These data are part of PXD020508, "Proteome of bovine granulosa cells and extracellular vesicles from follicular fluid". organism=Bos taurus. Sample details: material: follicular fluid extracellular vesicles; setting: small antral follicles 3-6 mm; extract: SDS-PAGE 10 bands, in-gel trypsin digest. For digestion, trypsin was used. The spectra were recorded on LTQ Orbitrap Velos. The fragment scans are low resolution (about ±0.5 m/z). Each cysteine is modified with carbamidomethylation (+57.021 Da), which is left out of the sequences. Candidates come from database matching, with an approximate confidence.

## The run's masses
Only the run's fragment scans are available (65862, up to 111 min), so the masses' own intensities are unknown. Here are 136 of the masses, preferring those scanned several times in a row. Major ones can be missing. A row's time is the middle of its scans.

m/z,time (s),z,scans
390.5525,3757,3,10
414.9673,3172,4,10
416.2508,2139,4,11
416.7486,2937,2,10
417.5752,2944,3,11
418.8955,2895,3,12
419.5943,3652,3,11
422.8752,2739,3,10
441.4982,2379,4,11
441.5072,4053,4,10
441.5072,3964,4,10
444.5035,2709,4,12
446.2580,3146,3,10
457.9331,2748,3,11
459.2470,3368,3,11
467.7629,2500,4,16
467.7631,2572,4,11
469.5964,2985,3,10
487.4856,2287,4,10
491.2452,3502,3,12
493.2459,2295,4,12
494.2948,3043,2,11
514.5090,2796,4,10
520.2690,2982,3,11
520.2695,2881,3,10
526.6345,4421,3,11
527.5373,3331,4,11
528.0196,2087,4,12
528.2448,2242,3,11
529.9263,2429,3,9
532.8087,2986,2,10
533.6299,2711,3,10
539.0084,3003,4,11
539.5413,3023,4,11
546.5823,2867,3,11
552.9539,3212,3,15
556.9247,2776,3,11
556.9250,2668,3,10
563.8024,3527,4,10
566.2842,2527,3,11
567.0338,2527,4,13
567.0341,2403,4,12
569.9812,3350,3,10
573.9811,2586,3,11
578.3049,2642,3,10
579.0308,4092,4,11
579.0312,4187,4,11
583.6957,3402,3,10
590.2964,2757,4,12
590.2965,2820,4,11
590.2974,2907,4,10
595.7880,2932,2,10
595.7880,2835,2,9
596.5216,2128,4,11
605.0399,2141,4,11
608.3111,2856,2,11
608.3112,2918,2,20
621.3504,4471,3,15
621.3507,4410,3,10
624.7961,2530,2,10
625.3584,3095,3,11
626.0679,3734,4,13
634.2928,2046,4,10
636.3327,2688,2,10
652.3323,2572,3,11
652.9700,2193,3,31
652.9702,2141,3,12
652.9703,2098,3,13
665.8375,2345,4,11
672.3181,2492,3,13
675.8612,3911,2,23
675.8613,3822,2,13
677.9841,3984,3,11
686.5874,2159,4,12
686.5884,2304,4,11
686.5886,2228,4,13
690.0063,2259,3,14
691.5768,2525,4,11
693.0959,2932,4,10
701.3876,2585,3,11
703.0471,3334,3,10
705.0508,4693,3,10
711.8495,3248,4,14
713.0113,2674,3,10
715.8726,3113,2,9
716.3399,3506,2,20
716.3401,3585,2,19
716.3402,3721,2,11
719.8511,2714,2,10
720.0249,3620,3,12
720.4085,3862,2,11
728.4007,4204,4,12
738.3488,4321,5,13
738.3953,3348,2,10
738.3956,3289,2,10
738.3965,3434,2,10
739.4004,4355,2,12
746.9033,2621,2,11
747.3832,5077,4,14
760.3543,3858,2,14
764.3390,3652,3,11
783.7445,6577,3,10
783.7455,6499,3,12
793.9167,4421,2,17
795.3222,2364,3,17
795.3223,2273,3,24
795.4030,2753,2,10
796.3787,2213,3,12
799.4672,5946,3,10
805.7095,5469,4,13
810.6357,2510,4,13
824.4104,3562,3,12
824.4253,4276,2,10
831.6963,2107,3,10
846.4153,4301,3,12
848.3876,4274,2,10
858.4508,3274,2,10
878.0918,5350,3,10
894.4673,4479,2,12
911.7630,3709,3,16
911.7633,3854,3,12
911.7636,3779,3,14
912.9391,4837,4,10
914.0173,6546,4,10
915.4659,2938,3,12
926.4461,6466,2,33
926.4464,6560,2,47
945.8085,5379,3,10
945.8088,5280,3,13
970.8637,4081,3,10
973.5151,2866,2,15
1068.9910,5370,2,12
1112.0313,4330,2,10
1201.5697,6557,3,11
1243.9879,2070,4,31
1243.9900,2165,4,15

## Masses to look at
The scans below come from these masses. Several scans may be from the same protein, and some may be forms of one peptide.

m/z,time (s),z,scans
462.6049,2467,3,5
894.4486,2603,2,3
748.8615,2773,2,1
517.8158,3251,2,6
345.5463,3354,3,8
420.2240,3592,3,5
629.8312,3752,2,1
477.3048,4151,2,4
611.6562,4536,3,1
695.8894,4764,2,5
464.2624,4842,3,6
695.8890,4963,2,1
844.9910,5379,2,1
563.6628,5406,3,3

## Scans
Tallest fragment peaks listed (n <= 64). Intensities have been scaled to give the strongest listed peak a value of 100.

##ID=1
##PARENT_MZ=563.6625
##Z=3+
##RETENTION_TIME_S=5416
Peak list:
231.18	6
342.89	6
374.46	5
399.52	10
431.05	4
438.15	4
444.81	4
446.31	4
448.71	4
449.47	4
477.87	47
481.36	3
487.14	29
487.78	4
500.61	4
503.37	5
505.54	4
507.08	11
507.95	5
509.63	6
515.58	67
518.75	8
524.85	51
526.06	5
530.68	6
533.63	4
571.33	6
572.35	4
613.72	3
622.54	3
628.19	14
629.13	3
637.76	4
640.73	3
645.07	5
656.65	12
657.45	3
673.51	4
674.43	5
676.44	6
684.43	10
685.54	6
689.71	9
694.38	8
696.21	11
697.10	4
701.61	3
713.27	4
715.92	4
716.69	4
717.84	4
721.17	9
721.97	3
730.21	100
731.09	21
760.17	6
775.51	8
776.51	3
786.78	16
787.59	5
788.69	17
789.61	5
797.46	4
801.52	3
Candidate: IGKFTEVLKTHGFLV
Confidence: confident
Protein: Large ribosomal subunit protein uL13 (RPL13A, Q3SZ90)
Ions assigned: y2 at 231.18, b4 at 446.31, b13+++ at 487.14, y13+++ or y9++ at 507.08, b14+++ at 524.85, b11++ at 628.19, b12++ at 656.65, y6 at 673.51, b6 at 676.44, y12++ at 696.21, b13-H2O++ at 721.17, b13++ at 730.21, b7 at 775.51, b7 iso1 at 776.51, b14++ at 786.78, y14++ at 788.69, y7 at 801.52

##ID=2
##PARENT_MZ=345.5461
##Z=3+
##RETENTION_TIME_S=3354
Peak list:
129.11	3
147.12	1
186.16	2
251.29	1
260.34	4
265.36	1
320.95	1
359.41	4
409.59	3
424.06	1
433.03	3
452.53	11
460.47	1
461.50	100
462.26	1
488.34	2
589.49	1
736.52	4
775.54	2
Candidate: IGKFTEVLK
Confidence: confident
Protein: Large ribosomal subunit protein uL13 (RPL13A, Q3SZ90)
Ions assigned: y1-H2O at 129.11, y2 at 260.34, y3 at 359.41, y7++ at 433.03, y8-H2O++ at 452.53, y8++ at 461.50, y4 at 488.34, y5 at 589.49, y6 at 736.52, b7 at 775.54

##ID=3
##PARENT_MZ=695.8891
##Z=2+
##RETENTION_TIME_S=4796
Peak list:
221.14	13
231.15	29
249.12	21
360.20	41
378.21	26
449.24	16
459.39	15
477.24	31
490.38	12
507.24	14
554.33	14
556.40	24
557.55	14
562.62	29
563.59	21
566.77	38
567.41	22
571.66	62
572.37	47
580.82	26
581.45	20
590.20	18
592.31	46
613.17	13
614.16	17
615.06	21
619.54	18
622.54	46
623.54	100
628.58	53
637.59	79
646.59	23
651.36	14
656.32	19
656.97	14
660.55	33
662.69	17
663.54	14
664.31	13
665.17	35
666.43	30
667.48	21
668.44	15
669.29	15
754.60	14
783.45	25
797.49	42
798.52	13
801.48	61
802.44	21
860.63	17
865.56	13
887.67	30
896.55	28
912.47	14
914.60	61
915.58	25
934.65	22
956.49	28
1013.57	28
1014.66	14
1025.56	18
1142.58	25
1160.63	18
Compared with scan 1, the neutral mass is about 298.20 Da lighter. Shared peaks include that scan's y7. Moved by the same mass, divided by the ion's charge: that scan's b7 to 477.24 (b4 here), b14++ to 637.59 (b11++ here).
Candidate: FTEVLKTHGFLV
Confidence: confident
Protein: Large ribosomal subunit protein uL13 (RPL13A, Q3SZ90)
Ions assigned: a2 at 221.14, y2 or b2-H2O at 231.15, b2 at 249.12, b3-H2O or y3-H2O at 360.20, b3 or y3 at 378.21, a4 at 449.24, b4 at 477.24, y9++ or b9++ at 507.24, y5-H2O at 554.33, y5 at 572.37, b5 at 590.20, y11++ at 622.54, b11++ at 637.59, y7-H2O at 783.45, y7 at 801.48, y8-H2O at 896.55, y8 at 914.60, y8 iso1 at 915.58, b8 at 956.49, b9 or y9 at 1013.57, y10 or b10-H2O at 1142.58, b10 at 1160.63

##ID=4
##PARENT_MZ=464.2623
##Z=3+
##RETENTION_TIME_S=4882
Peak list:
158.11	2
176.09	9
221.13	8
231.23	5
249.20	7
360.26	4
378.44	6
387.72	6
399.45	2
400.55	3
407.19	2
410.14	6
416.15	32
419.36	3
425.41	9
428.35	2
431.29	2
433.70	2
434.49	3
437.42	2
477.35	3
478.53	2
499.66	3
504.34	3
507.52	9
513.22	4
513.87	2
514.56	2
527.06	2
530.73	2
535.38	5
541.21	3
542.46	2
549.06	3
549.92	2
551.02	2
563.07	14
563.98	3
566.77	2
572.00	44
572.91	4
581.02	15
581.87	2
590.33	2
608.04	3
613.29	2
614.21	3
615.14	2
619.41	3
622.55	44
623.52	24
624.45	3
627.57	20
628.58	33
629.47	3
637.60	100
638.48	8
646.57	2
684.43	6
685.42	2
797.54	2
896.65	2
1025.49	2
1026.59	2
Same neutral mass as scan 3, at another charge. Recurring here: that scan's b2, b4, b5, b11++ and y11++.
Candidate: FTEVLKTHGFLV
Confidence: confident
Protein: Large ribosomal subunit protein uL13 (RPL13A, Q3SZ90)
Ions assigned: a2 at 221.13, b2 at 249.20, b11+++ at 425.41, b4 at 477.35, b9++ or y9++ at 507.52, y10-H2O++ at 563.07, y10++ at 572.00, b10++ at 581.02, b5 at 590.33, y11++ at 622.55, b11-H2O++ at 628.58, b11++ at 637.60

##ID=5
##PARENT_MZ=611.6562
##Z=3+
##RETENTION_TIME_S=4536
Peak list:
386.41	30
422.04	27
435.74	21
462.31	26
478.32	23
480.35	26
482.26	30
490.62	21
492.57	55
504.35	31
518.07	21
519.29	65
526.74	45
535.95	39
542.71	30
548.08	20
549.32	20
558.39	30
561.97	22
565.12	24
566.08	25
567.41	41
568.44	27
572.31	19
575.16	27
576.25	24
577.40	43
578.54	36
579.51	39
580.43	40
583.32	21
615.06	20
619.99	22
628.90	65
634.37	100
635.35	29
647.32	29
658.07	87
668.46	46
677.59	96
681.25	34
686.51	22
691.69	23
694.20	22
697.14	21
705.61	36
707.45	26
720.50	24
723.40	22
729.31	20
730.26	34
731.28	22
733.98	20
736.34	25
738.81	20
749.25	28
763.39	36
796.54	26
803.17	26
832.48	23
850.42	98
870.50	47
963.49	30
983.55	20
Candidate: FKGFPPPVLSEDGSSIR
Confidence: confident
Protein: Myoferlin (MYOF, F1N3I4)
Ions assigned: b7++ at 386.41, b8++ at 435.74, y4 at 462.31, b4 at 480.35, y9++ at 482.26, b9++ at 492.57, y5 at 519.29, b10++ at 535.95, b5 at 577.40, y11++ at 580.43, y12++ at 628.90, y6 at 634.37, y6 iso1 at 635.35, b12++ at 658.07, y13++ at 677.59, b13++ at 686.51, b14++ at 730.26, y7 at 763.39, y8 at 850.42, b8 at 870.50, y9 at 963.49, b9 at 983.55

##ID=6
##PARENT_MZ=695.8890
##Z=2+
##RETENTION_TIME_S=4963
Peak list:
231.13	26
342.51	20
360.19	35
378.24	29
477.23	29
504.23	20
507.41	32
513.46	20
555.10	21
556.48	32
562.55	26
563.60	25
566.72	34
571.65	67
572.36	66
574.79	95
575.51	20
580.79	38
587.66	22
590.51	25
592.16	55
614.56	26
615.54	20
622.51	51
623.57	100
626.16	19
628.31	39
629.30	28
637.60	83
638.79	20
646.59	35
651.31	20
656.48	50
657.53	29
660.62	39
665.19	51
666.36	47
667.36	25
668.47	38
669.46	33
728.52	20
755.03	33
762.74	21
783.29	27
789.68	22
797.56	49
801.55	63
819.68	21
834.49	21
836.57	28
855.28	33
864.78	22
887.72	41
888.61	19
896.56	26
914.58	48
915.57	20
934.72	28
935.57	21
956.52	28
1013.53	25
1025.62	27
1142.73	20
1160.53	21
Same precursor as scan 3, but 3 min later. The peaks in common include scan 3's b5, b8, b10, b11++, y5, y7, y8 and y11++.
Candidate: FTEVLKTHGFLV
Confidence: confident
Protein: Large ribosomal subunit protein uL13 (RPL13A, Q3SZ90)
Ions assigned: y2 or b2-H2O at 231.13, b3-H2O or y3-H2O at 360.19, y3 or b3 at 378.24, b4 at 477.23, y9++ or b9++ at 507.41, y5 at 572.36, b5 at 590.51, y11++ at 622.51, b11++ at 637.60, y7 at 801.55, b7 at 819.68, y8-H2O at 896.56, y8 at 914.58, y8 iso1 at 915.57, b8 at 956.52, b9 or y9 at 1013.53, y10 at 1142.73, b10 at 1160.53

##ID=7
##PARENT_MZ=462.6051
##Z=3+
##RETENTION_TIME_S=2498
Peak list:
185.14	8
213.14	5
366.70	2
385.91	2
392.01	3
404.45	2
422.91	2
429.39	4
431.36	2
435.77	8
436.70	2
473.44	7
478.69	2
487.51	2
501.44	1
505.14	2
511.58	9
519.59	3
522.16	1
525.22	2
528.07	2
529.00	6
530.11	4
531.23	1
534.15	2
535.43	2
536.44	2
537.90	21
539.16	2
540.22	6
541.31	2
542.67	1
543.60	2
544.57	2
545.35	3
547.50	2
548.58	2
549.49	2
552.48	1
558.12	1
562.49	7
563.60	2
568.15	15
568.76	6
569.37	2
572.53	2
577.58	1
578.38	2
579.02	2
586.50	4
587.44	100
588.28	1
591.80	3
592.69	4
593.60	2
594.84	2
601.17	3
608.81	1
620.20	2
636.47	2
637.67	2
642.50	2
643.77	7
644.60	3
Candidate: VIVESASNIPKTK
Confidence: confident
Protein: Myoferlin (MYOF, F1N3I4)
Ions assigned: b2 at 213.14, y10++ at 537.90, y5 at 586.50, y11++ at 587.44

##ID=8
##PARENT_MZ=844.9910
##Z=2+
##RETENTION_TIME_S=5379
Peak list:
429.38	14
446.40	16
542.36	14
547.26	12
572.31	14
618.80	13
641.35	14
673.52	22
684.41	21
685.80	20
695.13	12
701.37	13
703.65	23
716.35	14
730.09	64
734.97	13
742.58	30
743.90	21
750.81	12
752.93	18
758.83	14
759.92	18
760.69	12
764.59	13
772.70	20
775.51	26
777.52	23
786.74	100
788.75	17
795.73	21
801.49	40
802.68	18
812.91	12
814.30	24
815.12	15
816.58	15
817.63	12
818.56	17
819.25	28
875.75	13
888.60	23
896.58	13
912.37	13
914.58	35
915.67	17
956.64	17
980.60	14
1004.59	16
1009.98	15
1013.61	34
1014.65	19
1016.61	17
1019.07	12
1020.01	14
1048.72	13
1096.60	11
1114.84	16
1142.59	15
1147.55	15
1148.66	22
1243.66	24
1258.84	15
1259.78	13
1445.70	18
The same neutral mass as scan 1, at another charge. Recurring here: scan 1's b4, b7, b13++, b14++, y6 and y7.
Candidate: IGKFTEVLKTHGFLV
Confidence: confident
Protein: Large ribosomal subunit protein uL13 (RPL13A, Q3SZ90)
Ions assigned: b4-NH3 at 429.38, b4 at 446.40, b5 at 547.26, y5 at 572.31, y6 at 673.52, b13++ at 730.09, y13++ at 759.92, b7 at 775.51, b14++ at 786.74, y7 at 801.49, y7 iso1 at 802.68, b8 at 888.60, y8-H2O at 896.58, y8 at 914.58, y8 iso1 at 915.67, y9 at 1013.61, y9 iso1 at 1014.65, b9 at 1016.61, y10 at 1142.59, y11 at 1243.66

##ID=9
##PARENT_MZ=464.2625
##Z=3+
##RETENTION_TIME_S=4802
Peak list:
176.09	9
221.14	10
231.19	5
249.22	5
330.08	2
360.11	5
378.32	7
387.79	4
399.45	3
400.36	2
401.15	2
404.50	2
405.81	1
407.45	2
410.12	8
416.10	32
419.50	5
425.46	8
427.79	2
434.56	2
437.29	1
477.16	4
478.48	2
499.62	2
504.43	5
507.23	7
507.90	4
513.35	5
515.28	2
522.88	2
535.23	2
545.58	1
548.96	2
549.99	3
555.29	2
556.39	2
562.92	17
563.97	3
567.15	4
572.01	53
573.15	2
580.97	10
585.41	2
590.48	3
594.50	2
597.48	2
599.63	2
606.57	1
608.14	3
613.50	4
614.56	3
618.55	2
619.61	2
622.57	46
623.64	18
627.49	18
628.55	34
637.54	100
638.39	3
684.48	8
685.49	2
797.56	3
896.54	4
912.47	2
Same precursor as scan 4. Recurring here: that scan's b2, b4, b5, b10++, b11++, y10++ and y11++.
Candidate: FTEVLKTHGFLV
Confidence: confident
Protein: Large ribosomal subunit protein uL13 (RPL13A, Q3SZ90)
Ions assigned: a2 at 221.14, b2 at 249.22, b7++ at 410.12, b4 at 477.16, y10-H2O++ at 562.92, y10++ at 572.01, b10++ at 580.97, b5 at 590.48, y11++ at 622.57, b11-H2O++ at 628.55, b11++ at 637.54

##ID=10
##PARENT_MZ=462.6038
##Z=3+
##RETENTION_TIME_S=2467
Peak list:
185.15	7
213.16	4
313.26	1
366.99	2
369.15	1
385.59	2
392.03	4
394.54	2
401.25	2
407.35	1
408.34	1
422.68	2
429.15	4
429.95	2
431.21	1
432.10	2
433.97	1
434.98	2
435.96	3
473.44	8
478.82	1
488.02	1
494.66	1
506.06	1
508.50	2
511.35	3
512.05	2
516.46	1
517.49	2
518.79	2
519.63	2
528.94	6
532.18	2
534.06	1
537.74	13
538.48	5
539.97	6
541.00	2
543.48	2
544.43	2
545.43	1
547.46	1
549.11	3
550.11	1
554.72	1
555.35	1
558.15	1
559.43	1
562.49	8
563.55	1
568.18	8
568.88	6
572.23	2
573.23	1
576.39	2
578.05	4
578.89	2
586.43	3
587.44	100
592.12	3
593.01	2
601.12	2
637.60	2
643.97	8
The same precursor as scan 7. Shared peaks include that scan's b2, y5, y10++ and y11++.
Candidate: VIVESASNIPKTK
Confidence: confident
Protein: Myoferlin (MYOF, F1N3I4)
Ions assigned: a2 at 185.15, b2 at 213.16, y4 or y9++ at 473.44, y10++ at 537.74, y5 at 586.43, y11++ at 587.44, y12++ at 643.97

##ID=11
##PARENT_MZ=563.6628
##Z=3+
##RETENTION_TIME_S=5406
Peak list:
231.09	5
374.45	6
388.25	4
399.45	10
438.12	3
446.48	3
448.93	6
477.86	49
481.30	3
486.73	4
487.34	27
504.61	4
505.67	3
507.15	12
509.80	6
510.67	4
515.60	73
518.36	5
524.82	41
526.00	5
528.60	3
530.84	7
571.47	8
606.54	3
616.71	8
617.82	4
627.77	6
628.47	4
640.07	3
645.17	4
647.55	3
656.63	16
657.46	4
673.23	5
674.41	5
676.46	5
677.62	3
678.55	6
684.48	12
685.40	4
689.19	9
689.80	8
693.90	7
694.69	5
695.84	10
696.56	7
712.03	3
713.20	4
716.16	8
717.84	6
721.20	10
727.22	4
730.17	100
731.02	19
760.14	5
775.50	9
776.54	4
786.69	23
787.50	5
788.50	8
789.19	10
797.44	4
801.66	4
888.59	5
Same neutral mass as scan 8, in a different charge state and at about the same time. Shared peaks include scan 8's b7, b8, b13++, b14++ and y6.
Candidate: IGKFTEVLKTHGFLV
Confidence: confident
Protein: Large ribosomal subunit protein uL13 (RPL13A, Q3SZ90)
Ions assigned: y2 at 231.09, b13+++ at 487.34, y13+++ or y9++ at 507.15, b14+++ at 524.82, b12++ at 656.63, y6 at 673.23, b6 at 676.46, y12++ at 695.84, b13-H2O++ at 721.20, b13++ at 730.17, b7 at 775.50, b7 iso1 at 776.54, b14++ at 786.69, y14++ at 788.50, b8 at 888.59

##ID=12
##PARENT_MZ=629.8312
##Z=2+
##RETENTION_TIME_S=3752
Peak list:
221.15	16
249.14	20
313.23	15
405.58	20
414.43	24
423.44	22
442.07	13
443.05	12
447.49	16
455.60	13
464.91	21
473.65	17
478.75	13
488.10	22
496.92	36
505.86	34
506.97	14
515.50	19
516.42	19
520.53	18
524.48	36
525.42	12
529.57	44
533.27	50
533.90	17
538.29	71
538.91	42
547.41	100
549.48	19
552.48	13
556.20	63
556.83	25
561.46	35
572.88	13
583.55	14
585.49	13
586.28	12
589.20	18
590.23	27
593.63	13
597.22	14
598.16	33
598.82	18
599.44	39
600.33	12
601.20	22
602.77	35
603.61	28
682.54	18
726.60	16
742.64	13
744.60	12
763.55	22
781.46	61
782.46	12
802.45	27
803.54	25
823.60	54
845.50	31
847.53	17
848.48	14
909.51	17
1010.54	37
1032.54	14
Candidate: FTTKRPNTFF
Confidence: confident
Protein: Large ribosomal subunit protein eL20 (RPL18A, Q3T003)
Ions assigned: a2 at 221.15, b2 at 249.14, y2 at 313.23, y8++ at 505.86, b9++ or y9-H2O++ at 547.41, y9++ at 556.20, y6 at 781.46, y6 iso1 at 782.46, b7 at 845.50, y7 at 909.51, y8 at 1010.54

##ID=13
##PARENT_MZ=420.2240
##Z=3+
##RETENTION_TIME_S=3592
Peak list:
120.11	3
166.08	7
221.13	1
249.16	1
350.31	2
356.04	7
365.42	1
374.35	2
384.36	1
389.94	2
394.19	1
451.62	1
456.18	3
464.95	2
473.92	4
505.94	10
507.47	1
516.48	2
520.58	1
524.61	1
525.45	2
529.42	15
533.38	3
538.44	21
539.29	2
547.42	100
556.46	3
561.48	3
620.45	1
Candidate: FTTKRPNTFF
Confidence: confident
Protein: Large ribosomal subunit protein eL20 (RPL18A, Q3T003)
Ions assigned: y1 at 166.08, b8++ at 473.92, y8++ at 505.94, b9-H2O++ at 538.44, b9++ at 547.42, y9++ at 556.46

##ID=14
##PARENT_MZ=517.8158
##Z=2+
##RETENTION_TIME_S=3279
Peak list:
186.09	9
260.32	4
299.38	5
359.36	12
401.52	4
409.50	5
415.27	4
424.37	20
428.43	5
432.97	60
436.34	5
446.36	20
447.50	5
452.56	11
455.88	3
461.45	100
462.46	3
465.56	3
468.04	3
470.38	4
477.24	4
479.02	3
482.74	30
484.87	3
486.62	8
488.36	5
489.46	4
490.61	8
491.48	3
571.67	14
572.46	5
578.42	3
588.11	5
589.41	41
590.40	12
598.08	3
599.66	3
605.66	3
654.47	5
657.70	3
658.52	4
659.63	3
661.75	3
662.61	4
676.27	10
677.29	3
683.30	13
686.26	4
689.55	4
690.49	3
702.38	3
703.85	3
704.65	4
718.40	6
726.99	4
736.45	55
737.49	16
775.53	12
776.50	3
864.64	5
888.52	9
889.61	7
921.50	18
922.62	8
The same neutral mass as scan 2, at another charge. Recurring here: scan 2's b7, y2, y3, y4, y5, y6, y7++ and y8++.
Candidate: IGKFTEVLK
Confidence: confident
Protein: Large ribosomal subunit protein uL13 (RPL13A, Q3SZ90)
Ions assigned: y2 at 260.32, b3 at 299.38, y3 at 359.36, y7++ at 432.97, b4 at 446.36, b4 iso1 at 447.50, y8-H2O++ at 452.56, y8++ at 461.45, y4-H2O at 470.38, y4 at 488.36, y5 at 589.41, y5 iso1 at 590.40, b6 at 676.27, b6 iso1 at 677.29, y6-H2O at 718.40, y6 at 736.45, y6 iso1 at 737.49, b7 at 775.53, b7 iso1 at 776.50, y7 at 864.64, b8 at 888.52, y8 at 921.50, y8 iso1 at 922.62

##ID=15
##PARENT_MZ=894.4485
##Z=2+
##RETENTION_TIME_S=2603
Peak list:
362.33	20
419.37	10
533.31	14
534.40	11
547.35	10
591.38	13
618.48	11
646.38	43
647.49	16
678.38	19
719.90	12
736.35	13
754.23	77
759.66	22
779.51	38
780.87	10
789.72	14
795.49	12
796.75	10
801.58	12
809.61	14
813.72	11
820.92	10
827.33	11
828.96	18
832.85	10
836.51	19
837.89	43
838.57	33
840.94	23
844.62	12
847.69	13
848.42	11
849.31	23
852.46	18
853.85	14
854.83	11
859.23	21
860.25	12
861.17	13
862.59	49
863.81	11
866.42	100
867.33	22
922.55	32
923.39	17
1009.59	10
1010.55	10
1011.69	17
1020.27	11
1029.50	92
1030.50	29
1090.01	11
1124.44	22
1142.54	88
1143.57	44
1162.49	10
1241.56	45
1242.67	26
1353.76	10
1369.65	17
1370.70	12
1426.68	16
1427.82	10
Candidate: IPAHQVLYSTSGGDASGK
Confidence: confident
Protein: Myoferlin (MYOF, F1N3I4)
Ions assigned: y4 at 362.33, b4 at 419.37, b5 at 547.35, y7 at 591.38, a6 at 618.48, b6 at 646.38, b6 iso1 at 647.49, y8 at 678.38, y15++ at 754.23, y9 at 779.51, y16++ at 789.72, y17++ at 837.89, y10-H2O at 848.42, y10 at 866.42, y10 iso1 at 867.33, b8 at 922.55, b8 iso1 at 923.39, b9 at 1009.59, y11 at 1029.50, y11 iso1 at 1030.50, y12 at 1142.54, y12 iso1 at 1143.57, y13 at 1241.56, y13 iso1 at 1242.67, y14 at 1369.65, y14 iso1 at 1370.70, b14 at 1426.68, b14 iso1 at 1427.82

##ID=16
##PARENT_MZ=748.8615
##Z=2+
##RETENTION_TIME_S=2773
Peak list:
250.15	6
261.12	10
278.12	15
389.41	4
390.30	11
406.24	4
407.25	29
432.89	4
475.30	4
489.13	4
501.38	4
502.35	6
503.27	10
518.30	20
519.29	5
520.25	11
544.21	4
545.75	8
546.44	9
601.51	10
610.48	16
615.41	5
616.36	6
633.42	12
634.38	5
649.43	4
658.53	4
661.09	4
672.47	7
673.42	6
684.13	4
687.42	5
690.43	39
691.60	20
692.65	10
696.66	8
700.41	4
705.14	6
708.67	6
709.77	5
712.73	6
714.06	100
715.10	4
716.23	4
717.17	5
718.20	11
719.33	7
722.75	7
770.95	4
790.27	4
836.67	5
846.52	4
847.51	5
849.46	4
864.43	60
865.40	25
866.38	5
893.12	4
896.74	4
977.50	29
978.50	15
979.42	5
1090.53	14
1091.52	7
Candidate: QEMELAM(+15.99)KMLEK
Confidence: fairly confident
Protein: RUN and FYVE domain containing 3 (RUFY3, A0AAA9SSG8)
Ions assigned: y4-H2O at 502.35, y4-NH3 at 503.27, b4 at 518.30, b4 iso1 at 519.29, y4 at 520.25, b8 at 977.50, b8 iso1 at 978.50, b9-H2O or y9-H2O at 1090.53

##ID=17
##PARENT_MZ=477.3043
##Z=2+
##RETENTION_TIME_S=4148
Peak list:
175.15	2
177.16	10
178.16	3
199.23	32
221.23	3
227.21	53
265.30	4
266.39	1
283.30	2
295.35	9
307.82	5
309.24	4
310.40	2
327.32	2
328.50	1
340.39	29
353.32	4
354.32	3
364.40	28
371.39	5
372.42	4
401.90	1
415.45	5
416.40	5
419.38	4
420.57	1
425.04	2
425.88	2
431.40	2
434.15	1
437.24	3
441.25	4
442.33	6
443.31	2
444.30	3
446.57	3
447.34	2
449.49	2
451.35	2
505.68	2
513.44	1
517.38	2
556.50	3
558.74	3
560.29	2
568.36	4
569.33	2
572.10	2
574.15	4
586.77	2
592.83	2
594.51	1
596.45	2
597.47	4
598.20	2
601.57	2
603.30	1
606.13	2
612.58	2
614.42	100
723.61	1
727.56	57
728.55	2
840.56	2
Candidate: none found

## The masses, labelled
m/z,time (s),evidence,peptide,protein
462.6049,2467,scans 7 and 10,VIVESASNIPKTK,MYOF
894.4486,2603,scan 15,IPAHQVLYSTSGGDASGK,MYOF
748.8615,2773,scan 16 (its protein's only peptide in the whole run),QEMELAM(+15.99)KMLEK,RUFY3 (rests on one peptide)
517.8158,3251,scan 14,IGKFTEVLK,RPL13A
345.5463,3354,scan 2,IGKFTEVLK,RPL13A
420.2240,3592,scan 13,FTTKRPNTFF,RPL18A
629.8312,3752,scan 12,FTTKRPNTFF,RPL18A
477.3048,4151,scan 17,no label,-
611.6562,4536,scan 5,FKGFPPPVLSEDGSSIR,MYOF
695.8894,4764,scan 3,FTEVLKTHGFLV,RPL13A
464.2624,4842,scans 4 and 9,FTEVLKTHGFLV,RPL13A
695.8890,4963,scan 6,FTEVLKTHGFLV,RPL13A
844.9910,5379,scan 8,IGKFTEVLKTHGFLV,RPL13A
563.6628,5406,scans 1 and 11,IGKFTEVLKTHGFLV,RPL13A

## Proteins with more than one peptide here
- Scans 1, 2, 3, 4, 6, 8, 9, 11 and 14: 3 peptides of Large ribosomal subunit protein uL13 (RPL13A, Q3SZ90). These scans cover residues 189-203 of its 203 residues.
- Scans 5, 7, 10 and 15: 3 peptides of Myoferlin (MYOF, F1N3I4). These scans cover residues 4-16, 790-807 and 1664-1680 of its 2045 residues.